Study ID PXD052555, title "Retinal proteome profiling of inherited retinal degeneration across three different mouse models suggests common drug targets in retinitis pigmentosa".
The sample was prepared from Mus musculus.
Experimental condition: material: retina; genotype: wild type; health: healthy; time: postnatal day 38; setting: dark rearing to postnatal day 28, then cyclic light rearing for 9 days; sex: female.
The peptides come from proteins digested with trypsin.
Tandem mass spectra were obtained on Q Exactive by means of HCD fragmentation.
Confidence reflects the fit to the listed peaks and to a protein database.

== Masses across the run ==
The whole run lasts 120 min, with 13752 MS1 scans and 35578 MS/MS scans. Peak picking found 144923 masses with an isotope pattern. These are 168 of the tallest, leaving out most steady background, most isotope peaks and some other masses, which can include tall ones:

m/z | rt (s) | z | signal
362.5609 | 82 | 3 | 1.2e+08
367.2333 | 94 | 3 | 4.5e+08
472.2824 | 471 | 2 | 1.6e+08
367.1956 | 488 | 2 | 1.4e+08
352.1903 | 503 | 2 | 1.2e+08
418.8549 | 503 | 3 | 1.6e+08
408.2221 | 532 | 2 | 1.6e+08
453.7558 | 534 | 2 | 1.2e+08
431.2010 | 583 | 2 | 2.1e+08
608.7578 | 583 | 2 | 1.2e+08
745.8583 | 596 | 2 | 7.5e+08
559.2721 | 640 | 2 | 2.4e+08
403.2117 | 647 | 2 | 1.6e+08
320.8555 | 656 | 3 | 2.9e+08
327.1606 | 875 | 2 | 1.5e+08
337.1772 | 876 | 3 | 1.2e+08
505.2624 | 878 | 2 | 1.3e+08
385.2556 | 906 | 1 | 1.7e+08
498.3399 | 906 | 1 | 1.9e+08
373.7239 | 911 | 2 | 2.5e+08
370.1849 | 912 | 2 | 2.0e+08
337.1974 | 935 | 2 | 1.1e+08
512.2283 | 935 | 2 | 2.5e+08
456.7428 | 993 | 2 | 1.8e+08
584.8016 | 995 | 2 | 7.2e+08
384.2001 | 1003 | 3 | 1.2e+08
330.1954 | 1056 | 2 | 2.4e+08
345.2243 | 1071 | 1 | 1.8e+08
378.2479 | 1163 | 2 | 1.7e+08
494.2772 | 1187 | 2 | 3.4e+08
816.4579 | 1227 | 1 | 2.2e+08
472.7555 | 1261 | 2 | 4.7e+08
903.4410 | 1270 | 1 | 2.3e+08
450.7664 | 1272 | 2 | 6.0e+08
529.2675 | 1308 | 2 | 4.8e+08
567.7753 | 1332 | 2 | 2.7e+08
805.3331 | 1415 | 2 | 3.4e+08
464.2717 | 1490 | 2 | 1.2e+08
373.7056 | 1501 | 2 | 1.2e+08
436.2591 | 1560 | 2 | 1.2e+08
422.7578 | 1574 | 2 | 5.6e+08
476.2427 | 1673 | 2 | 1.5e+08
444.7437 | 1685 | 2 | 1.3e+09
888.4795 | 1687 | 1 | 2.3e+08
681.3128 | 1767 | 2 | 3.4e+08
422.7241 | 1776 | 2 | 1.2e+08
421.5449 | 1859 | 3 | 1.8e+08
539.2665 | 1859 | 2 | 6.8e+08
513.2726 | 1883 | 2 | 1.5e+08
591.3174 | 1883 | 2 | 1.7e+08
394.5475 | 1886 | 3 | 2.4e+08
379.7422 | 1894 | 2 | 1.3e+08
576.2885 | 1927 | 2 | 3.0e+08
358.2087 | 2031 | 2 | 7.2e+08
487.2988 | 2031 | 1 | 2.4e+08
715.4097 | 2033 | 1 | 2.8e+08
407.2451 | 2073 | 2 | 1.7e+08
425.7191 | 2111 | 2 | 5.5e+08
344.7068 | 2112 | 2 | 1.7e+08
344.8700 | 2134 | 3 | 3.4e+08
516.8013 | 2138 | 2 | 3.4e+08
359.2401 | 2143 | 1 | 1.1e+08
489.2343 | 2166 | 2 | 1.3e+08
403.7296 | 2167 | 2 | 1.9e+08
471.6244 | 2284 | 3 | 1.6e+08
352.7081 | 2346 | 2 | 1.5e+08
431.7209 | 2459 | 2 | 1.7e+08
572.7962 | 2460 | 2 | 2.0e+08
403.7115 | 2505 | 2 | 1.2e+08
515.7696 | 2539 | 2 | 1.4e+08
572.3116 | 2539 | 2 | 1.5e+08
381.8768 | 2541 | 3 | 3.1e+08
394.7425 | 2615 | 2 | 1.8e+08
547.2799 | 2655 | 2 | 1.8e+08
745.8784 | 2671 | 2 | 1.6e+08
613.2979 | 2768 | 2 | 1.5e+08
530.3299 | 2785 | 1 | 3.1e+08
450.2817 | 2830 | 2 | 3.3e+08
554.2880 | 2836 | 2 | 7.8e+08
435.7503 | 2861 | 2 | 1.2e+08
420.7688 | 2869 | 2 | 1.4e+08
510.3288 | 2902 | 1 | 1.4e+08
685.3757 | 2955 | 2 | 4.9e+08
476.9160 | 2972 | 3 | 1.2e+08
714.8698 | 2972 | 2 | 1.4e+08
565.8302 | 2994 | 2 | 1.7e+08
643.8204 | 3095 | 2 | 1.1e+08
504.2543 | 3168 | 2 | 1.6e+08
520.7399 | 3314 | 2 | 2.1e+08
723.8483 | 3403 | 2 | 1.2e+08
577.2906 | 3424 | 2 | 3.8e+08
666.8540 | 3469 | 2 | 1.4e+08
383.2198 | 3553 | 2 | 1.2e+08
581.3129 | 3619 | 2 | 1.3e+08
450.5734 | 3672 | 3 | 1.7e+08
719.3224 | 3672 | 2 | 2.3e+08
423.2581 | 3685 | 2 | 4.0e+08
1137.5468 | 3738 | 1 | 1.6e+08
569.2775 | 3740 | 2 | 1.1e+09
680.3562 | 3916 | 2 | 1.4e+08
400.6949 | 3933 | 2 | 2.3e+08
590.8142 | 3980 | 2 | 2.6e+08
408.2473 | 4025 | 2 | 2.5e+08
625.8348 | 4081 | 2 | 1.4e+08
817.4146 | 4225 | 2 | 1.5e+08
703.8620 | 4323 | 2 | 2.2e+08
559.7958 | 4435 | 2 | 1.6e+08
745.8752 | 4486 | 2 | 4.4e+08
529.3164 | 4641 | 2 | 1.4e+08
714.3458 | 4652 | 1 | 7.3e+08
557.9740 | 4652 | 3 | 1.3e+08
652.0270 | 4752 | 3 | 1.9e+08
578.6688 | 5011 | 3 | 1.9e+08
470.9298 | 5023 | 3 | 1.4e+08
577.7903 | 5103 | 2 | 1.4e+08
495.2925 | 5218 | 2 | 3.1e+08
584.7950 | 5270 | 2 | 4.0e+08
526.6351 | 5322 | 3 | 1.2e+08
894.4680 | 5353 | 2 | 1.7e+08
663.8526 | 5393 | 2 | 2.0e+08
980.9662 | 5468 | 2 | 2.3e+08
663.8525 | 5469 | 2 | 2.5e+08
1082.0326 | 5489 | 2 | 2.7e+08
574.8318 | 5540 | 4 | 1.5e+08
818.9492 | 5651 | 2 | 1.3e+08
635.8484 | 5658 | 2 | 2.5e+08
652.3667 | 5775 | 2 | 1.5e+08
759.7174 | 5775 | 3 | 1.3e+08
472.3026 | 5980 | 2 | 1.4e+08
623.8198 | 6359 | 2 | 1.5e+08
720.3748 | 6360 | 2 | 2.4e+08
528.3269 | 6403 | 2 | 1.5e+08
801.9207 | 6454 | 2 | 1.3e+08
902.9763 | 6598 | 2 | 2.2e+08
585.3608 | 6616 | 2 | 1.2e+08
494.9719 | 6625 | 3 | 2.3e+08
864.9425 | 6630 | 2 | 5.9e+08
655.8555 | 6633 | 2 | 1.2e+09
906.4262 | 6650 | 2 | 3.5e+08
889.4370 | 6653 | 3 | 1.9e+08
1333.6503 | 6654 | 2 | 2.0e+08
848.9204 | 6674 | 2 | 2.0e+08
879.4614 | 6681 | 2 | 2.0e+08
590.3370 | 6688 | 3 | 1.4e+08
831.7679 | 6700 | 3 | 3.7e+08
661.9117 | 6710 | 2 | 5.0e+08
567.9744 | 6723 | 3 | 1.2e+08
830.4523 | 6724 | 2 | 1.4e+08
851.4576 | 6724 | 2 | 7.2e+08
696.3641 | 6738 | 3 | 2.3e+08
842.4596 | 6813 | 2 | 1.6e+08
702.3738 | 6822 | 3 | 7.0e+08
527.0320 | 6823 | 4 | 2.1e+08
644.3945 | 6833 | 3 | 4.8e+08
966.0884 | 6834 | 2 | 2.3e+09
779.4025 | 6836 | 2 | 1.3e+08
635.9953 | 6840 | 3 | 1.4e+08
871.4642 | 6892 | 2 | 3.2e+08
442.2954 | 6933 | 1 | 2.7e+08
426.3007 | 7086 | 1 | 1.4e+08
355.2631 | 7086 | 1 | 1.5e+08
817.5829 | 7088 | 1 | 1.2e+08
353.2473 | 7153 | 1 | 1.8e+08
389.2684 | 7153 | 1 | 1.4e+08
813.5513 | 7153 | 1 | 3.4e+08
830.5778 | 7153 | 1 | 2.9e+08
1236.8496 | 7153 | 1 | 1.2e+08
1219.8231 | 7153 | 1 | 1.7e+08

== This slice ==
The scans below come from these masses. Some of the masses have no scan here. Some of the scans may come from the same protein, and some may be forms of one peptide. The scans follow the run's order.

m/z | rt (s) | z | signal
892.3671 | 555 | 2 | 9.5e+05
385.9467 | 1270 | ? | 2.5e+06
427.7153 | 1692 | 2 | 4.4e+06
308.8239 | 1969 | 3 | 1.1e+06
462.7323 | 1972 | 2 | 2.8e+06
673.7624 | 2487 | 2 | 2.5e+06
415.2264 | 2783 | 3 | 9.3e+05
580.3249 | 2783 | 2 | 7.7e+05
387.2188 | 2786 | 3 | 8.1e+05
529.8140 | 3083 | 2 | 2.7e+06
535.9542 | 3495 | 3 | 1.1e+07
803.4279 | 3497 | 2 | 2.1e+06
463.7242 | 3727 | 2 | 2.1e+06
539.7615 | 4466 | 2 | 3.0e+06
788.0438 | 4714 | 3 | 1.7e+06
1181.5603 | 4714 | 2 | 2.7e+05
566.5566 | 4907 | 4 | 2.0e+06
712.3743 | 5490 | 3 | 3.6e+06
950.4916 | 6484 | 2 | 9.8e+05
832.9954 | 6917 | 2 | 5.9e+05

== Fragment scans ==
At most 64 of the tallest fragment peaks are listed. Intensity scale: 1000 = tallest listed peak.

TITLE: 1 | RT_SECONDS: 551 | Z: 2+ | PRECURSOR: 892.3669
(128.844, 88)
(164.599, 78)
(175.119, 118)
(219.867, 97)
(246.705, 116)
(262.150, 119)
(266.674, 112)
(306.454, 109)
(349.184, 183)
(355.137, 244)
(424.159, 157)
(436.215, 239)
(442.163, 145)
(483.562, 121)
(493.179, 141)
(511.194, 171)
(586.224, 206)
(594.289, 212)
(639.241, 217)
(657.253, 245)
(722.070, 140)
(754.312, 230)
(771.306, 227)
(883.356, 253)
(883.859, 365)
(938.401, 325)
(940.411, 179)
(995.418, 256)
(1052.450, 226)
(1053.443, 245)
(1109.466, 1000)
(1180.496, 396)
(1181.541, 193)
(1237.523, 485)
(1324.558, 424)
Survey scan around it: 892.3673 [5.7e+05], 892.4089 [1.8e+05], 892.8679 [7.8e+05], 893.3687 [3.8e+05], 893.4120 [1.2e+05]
Best candidate: SGGGGGSSGAGGGPSC(+57.02)GTSSSR
Confidence: secure
Protein: Signal peptidase complex subunit 2 (Spcs2, Q9CYN2)
Peak identities: 175.119 is y1 | 262.150 is y2 | 349.184 is y3 | 355.137 is b6-H2O | 436.215 is y4 | 442.163 is b7-H2O | 586.224 is b9-H2O | 594.289 is y6 | 657.253 is b10-H2O | 754.312 is y7 | 771.306 is b12-H2O | 883.356 is parent-H2O++ | 883.859 is parent-NH3++ | 938.401 is y9 | 995.418 is y10 | 1052.450 is y11 | 1109.466 is y12 | 1180.496 is y13 | 1237.523 is y14 | 1324.558 is y15

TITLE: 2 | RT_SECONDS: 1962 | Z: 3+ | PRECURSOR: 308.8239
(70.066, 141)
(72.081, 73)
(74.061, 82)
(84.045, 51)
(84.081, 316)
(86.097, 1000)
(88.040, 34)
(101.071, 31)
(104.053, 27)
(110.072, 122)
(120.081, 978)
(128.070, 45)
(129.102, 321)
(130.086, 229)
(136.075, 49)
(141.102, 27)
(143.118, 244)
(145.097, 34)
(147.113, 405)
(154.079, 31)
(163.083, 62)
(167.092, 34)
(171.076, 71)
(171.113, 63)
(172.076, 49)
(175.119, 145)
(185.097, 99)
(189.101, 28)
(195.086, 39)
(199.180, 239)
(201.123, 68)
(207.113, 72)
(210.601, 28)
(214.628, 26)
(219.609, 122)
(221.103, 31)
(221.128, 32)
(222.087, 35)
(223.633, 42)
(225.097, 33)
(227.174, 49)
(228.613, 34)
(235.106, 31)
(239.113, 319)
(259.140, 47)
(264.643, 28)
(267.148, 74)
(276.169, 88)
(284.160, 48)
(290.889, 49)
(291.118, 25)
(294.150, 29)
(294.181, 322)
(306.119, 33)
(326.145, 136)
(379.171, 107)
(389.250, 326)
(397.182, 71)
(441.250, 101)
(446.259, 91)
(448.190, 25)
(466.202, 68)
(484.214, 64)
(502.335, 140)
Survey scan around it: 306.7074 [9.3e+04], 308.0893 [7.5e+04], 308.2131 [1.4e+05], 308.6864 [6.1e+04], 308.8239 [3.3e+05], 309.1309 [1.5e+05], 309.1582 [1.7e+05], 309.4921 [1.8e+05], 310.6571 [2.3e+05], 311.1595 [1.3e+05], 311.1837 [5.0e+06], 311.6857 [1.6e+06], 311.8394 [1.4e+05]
Best candidate: THSASFFK
Confidence: secure
Protein: D-dopachrome decarboxylase (Ddt, O35215)
Peak identities: 74.061 is y1++ | 84.081 is immonium K-NH3 | 110.072 is immonium H | 120.081 is immonium F | 129.102 is y1-H2O | 130.086 is y1-NH3 | 147.113 is y1 | 221.103 is b2-H2O | 221.128 is y3++ | 239.113 is b2 | 264.643 is y4++ | 276.169 is y2-H2O | 294.181 is y2 | 326.145 is b3 | 379.171 is b4-H2O | 397.182 is b4 | 441.250 is y3 | 466.202 is b5-H2O | 484.214 is b5

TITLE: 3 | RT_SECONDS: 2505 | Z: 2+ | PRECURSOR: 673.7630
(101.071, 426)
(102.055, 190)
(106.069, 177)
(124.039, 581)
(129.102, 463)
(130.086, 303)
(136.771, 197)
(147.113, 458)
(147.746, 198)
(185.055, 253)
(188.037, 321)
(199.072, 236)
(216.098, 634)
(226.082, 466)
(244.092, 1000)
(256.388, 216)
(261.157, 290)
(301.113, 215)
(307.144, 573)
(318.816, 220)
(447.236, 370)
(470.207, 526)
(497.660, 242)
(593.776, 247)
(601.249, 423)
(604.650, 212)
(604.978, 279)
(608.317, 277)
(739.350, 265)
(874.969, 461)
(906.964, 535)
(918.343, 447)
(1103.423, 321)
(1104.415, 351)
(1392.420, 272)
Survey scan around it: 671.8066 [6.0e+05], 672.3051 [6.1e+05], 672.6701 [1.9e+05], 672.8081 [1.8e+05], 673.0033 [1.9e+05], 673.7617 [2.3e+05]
Best candidate: NEGQDAMMYC(+57.02)K
Confidence: secure
Protein: Neuroplastin (Nptn, P97300)
Peak identities: 101.071 is immonium Q | 102.055 is immonium E | 129.102 is y1-H2O | 130.086 is y1-NH3 | 147.113 is y1 | 216.098 is a2 | 226.082 is b2-H2O | 244.092 is b2 | 301.113 is b3 | 307.144 is y2 | 470.207 is y3 | 601.249 is y4 | 918.343 is y7 | 1103.423 is y9

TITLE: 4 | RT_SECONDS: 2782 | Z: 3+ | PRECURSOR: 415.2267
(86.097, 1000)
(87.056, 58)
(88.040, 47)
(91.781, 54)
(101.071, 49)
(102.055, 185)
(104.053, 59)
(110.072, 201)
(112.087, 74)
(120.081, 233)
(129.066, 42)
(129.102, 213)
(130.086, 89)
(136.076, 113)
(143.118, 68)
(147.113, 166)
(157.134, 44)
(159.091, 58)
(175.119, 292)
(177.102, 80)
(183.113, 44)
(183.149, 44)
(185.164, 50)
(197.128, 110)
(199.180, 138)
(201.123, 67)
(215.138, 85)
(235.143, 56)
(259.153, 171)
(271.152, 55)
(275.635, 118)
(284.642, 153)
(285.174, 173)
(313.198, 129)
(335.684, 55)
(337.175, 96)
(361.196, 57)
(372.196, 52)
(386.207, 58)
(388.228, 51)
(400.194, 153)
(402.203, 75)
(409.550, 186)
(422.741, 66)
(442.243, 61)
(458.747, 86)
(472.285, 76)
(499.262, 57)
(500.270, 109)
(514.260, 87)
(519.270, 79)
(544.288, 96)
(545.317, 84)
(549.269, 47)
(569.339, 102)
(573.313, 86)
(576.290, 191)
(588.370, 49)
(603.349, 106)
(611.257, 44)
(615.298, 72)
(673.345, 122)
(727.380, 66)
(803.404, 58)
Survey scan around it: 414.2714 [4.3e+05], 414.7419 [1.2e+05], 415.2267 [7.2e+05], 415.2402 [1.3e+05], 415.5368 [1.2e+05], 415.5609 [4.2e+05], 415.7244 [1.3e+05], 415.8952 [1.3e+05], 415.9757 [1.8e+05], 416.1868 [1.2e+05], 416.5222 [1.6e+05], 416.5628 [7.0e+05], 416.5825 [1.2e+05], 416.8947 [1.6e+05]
Best candidate: RNEVLDRWR
Confidence: secure
Protein: Spectrin alpha chain, non-erythrocytic 1 (Sptan1, P16546)
Peak identities: 86.097 is immonium L/I | 87.056 is immonium N | 88.040 is immonium D | 102.055 is immonium E | 112.087 is immonium R-NH3 | 159.091 is immonium W | 175.119 is y1 | 259.153 is y3++ | 271.152 is b2 | 361.196 is y2 | 372.196 is a3 | 400.194 is b3 | 409.550 is parent-NH3+++ | 422.741 is y6++ | 442.243 is b7++ | 499.262 is b4 | 500.270 is y3-NH3 | 544.288 is y8++ | 615.298 is y4-NH3 | 727.380 is b6

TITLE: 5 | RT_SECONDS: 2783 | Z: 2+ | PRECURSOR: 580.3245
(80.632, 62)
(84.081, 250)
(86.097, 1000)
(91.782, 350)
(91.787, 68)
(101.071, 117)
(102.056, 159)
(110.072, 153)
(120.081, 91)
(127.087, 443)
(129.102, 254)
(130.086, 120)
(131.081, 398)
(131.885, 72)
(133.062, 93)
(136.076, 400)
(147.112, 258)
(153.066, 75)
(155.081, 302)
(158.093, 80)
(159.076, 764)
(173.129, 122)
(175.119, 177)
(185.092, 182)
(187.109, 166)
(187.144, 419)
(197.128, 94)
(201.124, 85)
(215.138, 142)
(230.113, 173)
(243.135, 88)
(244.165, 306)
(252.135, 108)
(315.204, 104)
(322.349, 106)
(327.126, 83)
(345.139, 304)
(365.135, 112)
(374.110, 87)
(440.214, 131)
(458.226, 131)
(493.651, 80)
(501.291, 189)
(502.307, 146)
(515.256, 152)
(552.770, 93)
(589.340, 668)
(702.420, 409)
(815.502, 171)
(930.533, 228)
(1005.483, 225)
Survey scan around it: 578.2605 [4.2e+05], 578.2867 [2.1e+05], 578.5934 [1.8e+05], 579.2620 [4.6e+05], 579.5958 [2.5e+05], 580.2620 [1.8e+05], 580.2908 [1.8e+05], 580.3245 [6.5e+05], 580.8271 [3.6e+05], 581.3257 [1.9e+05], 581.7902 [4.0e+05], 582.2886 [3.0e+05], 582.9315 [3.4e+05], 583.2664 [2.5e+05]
Best candidate: SAADLISQARK
Confidence: secure
Protein: Dihydropyrimidinase-related protein 3 (Dpysl3, Q62188)
Peak identities: 84.081 is immonium K-NH3 | 86.097 is immonium L/I | 101.071 is immonium Q | 129.102 is y1-H2O | 130.086 is y1-NH3 | 131.081 is a2 | 147.112 is y1 | 159.076 is b2 | 173.129 is int(IS-CO) | 201.124 is int(IS) | 230.113 is b3 | 327.126 is b4-H2O | 345.139 is b4 | 440.214 is b5-H2O | 458.226 is b5 | 501.291 is y9++ | 502.307 is y4 | 589.340 is y5 | 702.420 is y6 | 815.502 is y7 | 930.533 is y8

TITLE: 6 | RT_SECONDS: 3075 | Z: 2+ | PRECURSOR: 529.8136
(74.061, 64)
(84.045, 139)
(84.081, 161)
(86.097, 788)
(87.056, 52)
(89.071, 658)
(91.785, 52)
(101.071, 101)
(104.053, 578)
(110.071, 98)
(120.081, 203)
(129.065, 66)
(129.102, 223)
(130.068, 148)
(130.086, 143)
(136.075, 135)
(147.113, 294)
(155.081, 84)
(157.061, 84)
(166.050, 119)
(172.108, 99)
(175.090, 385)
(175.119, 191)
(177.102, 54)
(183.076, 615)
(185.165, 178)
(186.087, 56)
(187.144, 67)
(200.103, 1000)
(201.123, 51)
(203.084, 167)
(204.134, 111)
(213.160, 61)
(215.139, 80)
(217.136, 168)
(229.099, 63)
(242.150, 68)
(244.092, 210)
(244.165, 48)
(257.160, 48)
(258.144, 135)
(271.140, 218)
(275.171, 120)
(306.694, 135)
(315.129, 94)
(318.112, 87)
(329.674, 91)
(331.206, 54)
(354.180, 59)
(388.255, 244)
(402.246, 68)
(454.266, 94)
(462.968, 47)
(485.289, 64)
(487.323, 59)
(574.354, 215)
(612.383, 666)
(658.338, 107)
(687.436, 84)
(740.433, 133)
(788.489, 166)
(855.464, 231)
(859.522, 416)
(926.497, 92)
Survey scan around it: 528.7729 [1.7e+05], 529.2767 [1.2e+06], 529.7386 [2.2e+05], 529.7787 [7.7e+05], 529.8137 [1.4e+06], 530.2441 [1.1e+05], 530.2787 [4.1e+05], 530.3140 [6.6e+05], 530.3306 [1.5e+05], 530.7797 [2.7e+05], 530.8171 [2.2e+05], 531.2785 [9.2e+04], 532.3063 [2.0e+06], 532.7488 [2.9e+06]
Best candidate: AQATISVLQK
Confidence: secure
Protein: Neuroplastin (Nptn, P97300)
Peak identities: 74.061 is immonium T | 84.045 is immonium Q-NH3 | 84.081 is immonium K-NH3 | 86.097 is immonium L/I | 101.071 is immonium Q | 129.102 is y1-H2O | 130.086 is y1-NH3 | 147.113 is y1 | 172.108 is a2 | 183.076 is b2-NH3 | 185.165 is int(VL-CO) | 187.144 is int(TI-CO) | 200.103 is b2 | 201.123 is int(IS) | 213.160 is int(VL) | 215.139 is int(TI) | 242.150 is int(LQ) | 257.160 is y2-H2O | 258.144 is y2-NH3 | 271.140 is b3 | 275.171 is y2 | 354.180 is b4-H2O | 388.255 is y3 | 485.289 is y9-H2O++ | 487.323 is y4 | 574.354 is y5 | 687.436 is y6 | 788.489 is y7 | 859.522 is y8

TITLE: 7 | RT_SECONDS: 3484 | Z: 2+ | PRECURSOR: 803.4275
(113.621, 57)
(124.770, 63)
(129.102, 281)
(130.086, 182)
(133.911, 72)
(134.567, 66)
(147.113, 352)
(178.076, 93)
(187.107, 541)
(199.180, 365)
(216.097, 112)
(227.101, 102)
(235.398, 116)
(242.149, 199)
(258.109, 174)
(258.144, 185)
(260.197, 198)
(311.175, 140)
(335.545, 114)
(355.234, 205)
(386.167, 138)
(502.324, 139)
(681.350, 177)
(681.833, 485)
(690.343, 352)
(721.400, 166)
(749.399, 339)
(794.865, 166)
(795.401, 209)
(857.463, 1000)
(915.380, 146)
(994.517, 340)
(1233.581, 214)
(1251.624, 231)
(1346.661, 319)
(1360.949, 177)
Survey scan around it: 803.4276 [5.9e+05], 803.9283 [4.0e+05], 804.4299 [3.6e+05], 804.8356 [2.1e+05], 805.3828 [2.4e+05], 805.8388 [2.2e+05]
Best candidate: LIQEQHPEEELIK
Confidence: secure
Protein: Spectrin alpha chain, non-erythrocytic 1 (Sptan1, P16546)
Peak identities: 129.102 is y1-H2O | 130.086 is y1-NH3 | 147.113 is y1 | 199.180 is a2 | 227.101 is int(PE) | 242.149 is int(IQ) | 258.109 is int(QE) | 260.197 is y2 | 355.234 is b3 | 386.167 is int(QEQ) | 502.324 is y4 | 681.833 is y11-NH3++ | 690.343 is y11++ | 721.400 is a6 | 749.399 is b6 | 857.463 is y7 | 994.517 is y8 | 1233.581 is b10 | 1251.624 is y10 | 1346.661 is b11

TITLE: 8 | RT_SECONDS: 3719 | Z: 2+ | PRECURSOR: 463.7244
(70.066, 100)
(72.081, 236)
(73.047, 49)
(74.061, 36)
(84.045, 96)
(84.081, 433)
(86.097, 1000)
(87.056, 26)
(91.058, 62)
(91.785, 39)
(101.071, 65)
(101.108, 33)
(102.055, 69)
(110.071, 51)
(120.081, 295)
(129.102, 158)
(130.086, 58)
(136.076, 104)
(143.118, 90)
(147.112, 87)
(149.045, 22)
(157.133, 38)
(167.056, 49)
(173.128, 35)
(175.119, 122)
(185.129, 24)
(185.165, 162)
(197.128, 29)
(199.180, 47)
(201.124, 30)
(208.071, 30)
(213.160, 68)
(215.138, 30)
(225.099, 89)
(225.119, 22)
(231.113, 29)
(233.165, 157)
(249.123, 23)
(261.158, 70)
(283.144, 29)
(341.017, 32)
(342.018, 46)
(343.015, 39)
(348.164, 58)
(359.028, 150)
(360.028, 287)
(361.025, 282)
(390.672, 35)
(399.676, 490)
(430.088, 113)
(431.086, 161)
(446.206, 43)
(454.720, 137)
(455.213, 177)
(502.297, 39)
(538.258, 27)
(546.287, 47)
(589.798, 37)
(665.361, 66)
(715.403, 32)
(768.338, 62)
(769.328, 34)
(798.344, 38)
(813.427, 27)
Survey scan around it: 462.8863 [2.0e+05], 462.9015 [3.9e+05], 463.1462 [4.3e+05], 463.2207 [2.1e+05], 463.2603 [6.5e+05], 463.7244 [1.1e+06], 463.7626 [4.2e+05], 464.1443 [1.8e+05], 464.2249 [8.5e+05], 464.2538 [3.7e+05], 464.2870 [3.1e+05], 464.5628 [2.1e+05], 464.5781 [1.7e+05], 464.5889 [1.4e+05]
Best candidate: unknown

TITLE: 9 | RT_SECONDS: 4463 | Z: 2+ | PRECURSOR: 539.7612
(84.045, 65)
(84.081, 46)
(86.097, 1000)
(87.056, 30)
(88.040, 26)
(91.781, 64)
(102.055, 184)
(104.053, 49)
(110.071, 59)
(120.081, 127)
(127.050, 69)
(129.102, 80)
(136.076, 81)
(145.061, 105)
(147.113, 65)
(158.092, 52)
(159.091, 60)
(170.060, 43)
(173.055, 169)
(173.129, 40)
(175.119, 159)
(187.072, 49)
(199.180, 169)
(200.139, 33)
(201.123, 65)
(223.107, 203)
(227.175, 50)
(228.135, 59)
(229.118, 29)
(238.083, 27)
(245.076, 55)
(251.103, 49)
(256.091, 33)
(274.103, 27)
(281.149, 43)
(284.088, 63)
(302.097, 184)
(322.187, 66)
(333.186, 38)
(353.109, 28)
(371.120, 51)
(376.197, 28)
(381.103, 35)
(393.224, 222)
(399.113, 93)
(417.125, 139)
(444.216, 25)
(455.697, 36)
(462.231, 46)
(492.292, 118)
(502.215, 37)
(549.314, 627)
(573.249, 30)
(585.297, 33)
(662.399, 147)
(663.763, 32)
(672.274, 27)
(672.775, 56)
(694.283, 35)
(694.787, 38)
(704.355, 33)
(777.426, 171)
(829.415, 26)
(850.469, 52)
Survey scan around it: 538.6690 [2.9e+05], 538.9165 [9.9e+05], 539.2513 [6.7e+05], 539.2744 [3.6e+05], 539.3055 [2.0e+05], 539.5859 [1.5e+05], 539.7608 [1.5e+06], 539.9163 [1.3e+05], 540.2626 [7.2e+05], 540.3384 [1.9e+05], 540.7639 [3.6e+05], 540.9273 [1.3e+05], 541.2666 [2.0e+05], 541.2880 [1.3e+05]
Best candidate: none found

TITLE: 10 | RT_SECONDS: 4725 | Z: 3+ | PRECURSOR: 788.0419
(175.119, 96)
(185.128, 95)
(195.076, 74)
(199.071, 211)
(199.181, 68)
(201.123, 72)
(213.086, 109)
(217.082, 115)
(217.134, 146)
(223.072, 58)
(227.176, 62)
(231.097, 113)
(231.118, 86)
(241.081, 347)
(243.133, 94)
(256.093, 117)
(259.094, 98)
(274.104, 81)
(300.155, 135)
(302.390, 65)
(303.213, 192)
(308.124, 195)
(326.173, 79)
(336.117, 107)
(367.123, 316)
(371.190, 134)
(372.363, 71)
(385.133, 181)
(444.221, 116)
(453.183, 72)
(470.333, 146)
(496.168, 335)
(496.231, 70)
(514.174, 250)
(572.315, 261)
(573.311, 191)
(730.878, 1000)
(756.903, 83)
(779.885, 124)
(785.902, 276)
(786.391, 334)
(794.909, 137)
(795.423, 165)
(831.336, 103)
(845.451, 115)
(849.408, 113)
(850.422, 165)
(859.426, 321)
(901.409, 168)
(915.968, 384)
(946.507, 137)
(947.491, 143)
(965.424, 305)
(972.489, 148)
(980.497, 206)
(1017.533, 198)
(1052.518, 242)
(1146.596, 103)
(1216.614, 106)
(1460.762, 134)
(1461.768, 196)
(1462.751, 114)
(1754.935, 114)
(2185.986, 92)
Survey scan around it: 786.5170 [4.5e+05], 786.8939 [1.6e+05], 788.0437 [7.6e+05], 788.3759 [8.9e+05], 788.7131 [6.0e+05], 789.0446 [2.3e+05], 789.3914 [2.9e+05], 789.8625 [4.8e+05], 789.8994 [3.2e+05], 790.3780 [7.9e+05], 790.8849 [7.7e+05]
Best candidate: EEGSELEQPFAQATSSVGPDRK
Confidence: secure
Protein: Scaffold attachment factor B1 (Safb, D3YXK2) (or a close relative)
Peak identities: 199.071 is int(SE-H2O) | 213.086 is int(PD) | 217.082 is int(SE) | 231.097 is a2 | 241.081 is b2-H2O | 243.133 is int(EL) | 256.093 is int(EGS-H2O) | 259.094 is b2 | 274.104 is int(EGS) | 303.213 is y2 | 371.190 is int(LEQ) | 385.133 is b4-H2O | 444.221 is int(QPFA) | 514.174 is b5-H2O | 572.315 is y5 | 730.878 is y14++ | 785.902 is y15-H2O++ | 786.391 is y15-NH3++ | 794.909 is y15++ | 845.451 is y8 | 850.422 is y16-H2O++ | 859.426 is y16++ | 915.968 is y17++ | 946.507 is y9 | 980.497 is y18++ | 1017.533 is y10 | 1052.518 is y20++ | 1216.614 is y12 | 1460.762 is y14 | 1461.768 is y14 iso1

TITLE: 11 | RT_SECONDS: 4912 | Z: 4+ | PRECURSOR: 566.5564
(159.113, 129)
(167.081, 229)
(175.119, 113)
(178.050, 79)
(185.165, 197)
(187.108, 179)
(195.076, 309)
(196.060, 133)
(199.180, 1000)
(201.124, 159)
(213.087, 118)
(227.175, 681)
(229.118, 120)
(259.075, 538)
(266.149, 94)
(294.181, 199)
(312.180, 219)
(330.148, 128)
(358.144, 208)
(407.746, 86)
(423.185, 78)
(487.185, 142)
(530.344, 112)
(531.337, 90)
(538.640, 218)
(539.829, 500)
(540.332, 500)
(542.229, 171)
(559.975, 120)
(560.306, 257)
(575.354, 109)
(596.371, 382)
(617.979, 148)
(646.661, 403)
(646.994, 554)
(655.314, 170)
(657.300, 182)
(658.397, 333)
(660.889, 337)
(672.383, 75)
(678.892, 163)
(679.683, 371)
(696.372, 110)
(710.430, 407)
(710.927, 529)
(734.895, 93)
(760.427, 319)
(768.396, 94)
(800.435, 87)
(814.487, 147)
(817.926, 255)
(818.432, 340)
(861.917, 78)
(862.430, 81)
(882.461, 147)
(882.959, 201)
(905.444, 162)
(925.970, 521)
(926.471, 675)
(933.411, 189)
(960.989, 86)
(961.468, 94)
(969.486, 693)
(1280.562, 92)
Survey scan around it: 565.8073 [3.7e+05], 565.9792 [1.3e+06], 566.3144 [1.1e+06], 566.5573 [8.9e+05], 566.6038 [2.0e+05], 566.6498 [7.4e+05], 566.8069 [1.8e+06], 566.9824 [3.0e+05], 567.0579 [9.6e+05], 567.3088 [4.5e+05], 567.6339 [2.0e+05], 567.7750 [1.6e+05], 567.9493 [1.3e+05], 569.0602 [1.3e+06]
Best candidate: LLVSSEDYGRDLTGVQNLRK
Confidence: secure
Protein: Spectrin alpha chain, non-erythrocytic 1 (Sptan1, P16546)
Peak identities: 199.180 is a2 | 227.175 is b2 | 407.746 is y7++ | 530.344 is y4 | 646.661 is y17+++ | 646.994 is y17+++ iso1 | 658.397 is y5 | 678.892 is y12++ | 679.683 is y18+++ | 760.427 is y13++ | 814.487 is y7 | 817.926 is y14++ | 818.432 is y14++ iso1 | 882.461 is y15++ | 882.959 is y15++ iso1 | 925.970 is y16++ | 926.471 is y16++ iso1 | 969.486 is y17++

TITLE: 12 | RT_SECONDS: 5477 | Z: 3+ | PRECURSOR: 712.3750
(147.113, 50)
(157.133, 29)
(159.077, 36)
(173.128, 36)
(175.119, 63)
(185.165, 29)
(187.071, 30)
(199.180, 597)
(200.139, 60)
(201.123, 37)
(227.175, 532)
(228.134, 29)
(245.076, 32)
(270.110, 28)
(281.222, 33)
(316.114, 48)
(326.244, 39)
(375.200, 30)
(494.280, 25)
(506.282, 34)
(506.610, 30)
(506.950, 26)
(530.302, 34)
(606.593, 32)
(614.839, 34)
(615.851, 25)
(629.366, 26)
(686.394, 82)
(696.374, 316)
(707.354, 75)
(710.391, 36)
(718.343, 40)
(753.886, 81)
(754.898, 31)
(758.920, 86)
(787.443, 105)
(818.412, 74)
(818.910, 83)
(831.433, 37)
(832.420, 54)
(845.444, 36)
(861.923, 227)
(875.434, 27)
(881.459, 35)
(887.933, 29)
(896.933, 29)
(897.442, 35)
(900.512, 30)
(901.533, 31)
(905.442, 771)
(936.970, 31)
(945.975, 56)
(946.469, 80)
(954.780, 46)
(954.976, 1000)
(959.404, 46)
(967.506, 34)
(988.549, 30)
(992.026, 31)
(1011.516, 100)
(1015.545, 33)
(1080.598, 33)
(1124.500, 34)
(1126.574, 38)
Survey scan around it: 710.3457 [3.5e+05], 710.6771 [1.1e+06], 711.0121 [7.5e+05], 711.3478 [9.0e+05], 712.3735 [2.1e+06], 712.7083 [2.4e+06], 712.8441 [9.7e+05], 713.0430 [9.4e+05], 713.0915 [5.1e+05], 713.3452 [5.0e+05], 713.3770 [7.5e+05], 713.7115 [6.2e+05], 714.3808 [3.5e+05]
Relative to scan 11, the neutral mass is about 128.09 Da lighter. Shared peaks include that scan's b2. Moved by the same mass, divided by the ion's charge: that scan's y5 to 530.302 (y4 here), y7 to 686.394 (y6 here), y12++ to 614.839 (y11++ here), y13++ to 696.374 (y12++ here), y15++ to 818.412 (y14++ here).
Best candidate: LLVSSEDYGRDLTGVQNLR
Confidence: secure
Protein: Spectrin alpha chain, non-erythrocytic 1 (Sptan1, P16546)
Peak identities: 159.077 is int(TG) | 175.119 is y1 | 199.180 is a2 | 200.139 is int(VQ-CO) | 227.175 is b2 | 228.134 is int(VQ) | 245.076 is int(ED) | 326.244 is b3 | 530.302 is y4 | 614.839 is y11++ | 629.366 is y5 | 686.394 is y6 | 696.374 is y12++ | 753.886 is b14++ | 787.443 is y7 | 818.412 is y14++ | 818.910 is y14++ iso1 | 861.923 is y15++ | 896.933 is y16-NH3++ | 897.442 is y16-NH3++ iso1 | 905.442 is y16++ | 945.975 is y17-H2O++ | 946.469 is y17-H2O++ iso1 | 954.976 is y17++ | 1011.516 is y18++ | 1015.545 is y9

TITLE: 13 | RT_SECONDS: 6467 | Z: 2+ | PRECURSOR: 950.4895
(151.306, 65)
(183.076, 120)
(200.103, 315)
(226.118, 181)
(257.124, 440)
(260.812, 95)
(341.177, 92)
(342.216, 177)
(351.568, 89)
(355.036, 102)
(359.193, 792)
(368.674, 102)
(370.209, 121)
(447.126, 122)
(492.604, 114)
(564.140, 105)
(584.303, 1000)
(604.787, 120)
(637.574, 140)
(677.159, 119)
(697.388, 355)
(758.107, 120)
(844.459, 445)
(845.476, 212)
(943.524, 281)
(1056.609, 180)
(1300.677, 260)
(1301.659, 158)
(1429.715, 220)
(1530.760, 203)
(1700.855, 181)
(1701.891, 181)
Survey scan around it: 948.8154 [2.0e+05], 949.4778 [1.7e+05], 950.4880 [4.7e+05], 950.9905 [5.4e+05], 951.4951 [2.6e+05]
Best candidate: AQGLTEEDIVFLPQPDK
Confidence: secure
Protein: Prostaglandin-H2 D-isomerase (Ptgds, O09114)
Peak identities: 183.076 is b2-NH3 | 200.103 is b2 | 226.118 is int(PQ) | 257.124 is b3 | 342.216 is a4 | 359.193 is y3 | 370.209 is b4 | 584.303 is y5 | 697.388 is y6 | 844.459 is y7 | 943.524 is y8 | 1056.609 is y9 | 1300.677 is y11 | 1429.715 is y12 | 1530.760 is y13

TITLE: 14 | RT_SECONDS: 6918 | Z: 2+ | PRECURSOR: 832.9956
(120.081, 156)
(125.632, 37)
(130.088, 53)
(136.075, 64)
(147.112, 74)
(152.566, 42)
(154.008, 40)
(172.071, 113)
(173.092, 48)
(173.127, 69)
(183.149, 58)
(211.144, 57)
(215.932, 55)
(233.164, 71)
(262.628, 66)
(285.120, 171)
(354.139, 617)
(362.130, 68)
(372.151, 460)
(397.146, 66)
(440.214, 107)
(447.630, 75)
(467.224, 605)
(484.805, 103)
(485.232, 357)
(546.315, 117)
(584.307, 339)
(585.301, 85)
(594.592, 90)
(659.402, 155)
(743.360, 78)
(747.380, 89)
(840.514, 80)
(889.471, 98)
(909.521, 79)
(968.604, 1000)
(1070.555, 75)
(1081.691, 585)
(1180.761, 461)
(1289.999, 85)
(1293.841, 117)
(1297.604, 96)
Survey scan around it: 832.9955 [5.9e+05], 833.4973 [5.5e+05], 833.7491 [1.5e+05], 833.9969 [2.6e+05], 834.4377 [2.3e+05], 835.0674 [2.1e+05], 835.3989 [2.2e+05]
Best candidate: (+42.01)-AGNSLVLPIVLWGRK
Confidence: secure
Protein: WD repeat-containing protein 7 (Wdr7, Q920I9)
Peak identities: 130.088 is y1-NH3 | 147.112 is y1 | 172.071 is int(GN) | 183.149 is int(LP-CO) | 211.144 is int(LP) | 285.120 is b3 | 354.139 is b4-H2O | 372.151 is b4 | 467.224 is b5-H2O | 484.805 is y8++ | 485.232 is b5 | 546.315 is y4 | 584.307 is b6 | 659.402 is y5 | 968.604 is y8 | 1081.691 is y9 | 1180.761 is y10 | 1293.841 is y11

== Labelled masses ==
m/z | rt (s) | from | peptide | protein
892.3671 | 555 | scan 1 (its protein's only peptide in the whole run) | SGGGGGSSGAGGGPSC(+57.02)GTSSSR | Spcs2 (rests on one peptide)
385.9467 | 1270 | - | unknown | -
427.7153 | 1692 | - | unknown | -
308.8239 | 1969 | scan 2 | THSASFFK | Ddt
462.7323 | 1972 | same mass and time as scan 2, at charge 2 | THSASFFK | Ddt
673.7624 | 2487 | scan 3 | NEGQDAMMYC(+57.02)K | Nptn
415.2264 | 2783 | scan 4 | RNEVLDRWR | Sptan1
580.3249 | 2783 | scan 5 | SAADLISQARK | Dpysl3
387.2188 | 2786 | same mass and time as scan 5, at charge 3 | SAADLISQARK | Dpysl3
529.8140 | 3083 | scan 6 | AQATISVLQK | Nptn
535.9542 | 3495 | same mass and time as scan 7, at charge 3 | LIQEQHPEEELIK | Sptan1
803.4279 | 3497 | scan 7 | LIQEQHPEEELIK | Sptan1
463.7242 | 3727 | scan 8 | unknown | -
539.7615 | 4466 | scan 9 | unknown | -
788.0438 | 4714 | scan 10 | EEGSELEQPFAQATSSVGPDRK | Safb (or a close relative)
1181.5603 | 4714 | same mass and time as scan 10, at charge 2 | EEGSELEQPFAQATSSVGPDRK | Safb (or a close relative)
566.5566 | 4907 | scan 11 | LLVSSEDYGRDLTGVQNLRK | Sptan1
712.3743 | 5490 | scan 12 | LLVSSEDYGRDLTGVQNLR | Sptan1
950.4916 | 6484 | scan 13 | AQGLTEEDIVFLPQPDK | Ptgds
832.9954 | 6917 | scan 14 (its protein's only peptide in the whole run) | (+42.01)-AGNSLVLPIVLWGRK | Wdr7 (rests on one peptide)

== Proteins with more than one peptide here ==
- Scans 3 and 6: 2 peptides of Neuroplastin (Nptn, P97300). These scans cover residues 138-147 and 249-259 of its 397 residues.
- Scans 4, 7, 11 and 12: 4 peptides of Spectrin alpha chain, non-erythrocytic 1 (Sptan1, P16546). These scans cover residues 215-227, 1526-1534 and 1785-1804 of its 2472 residues.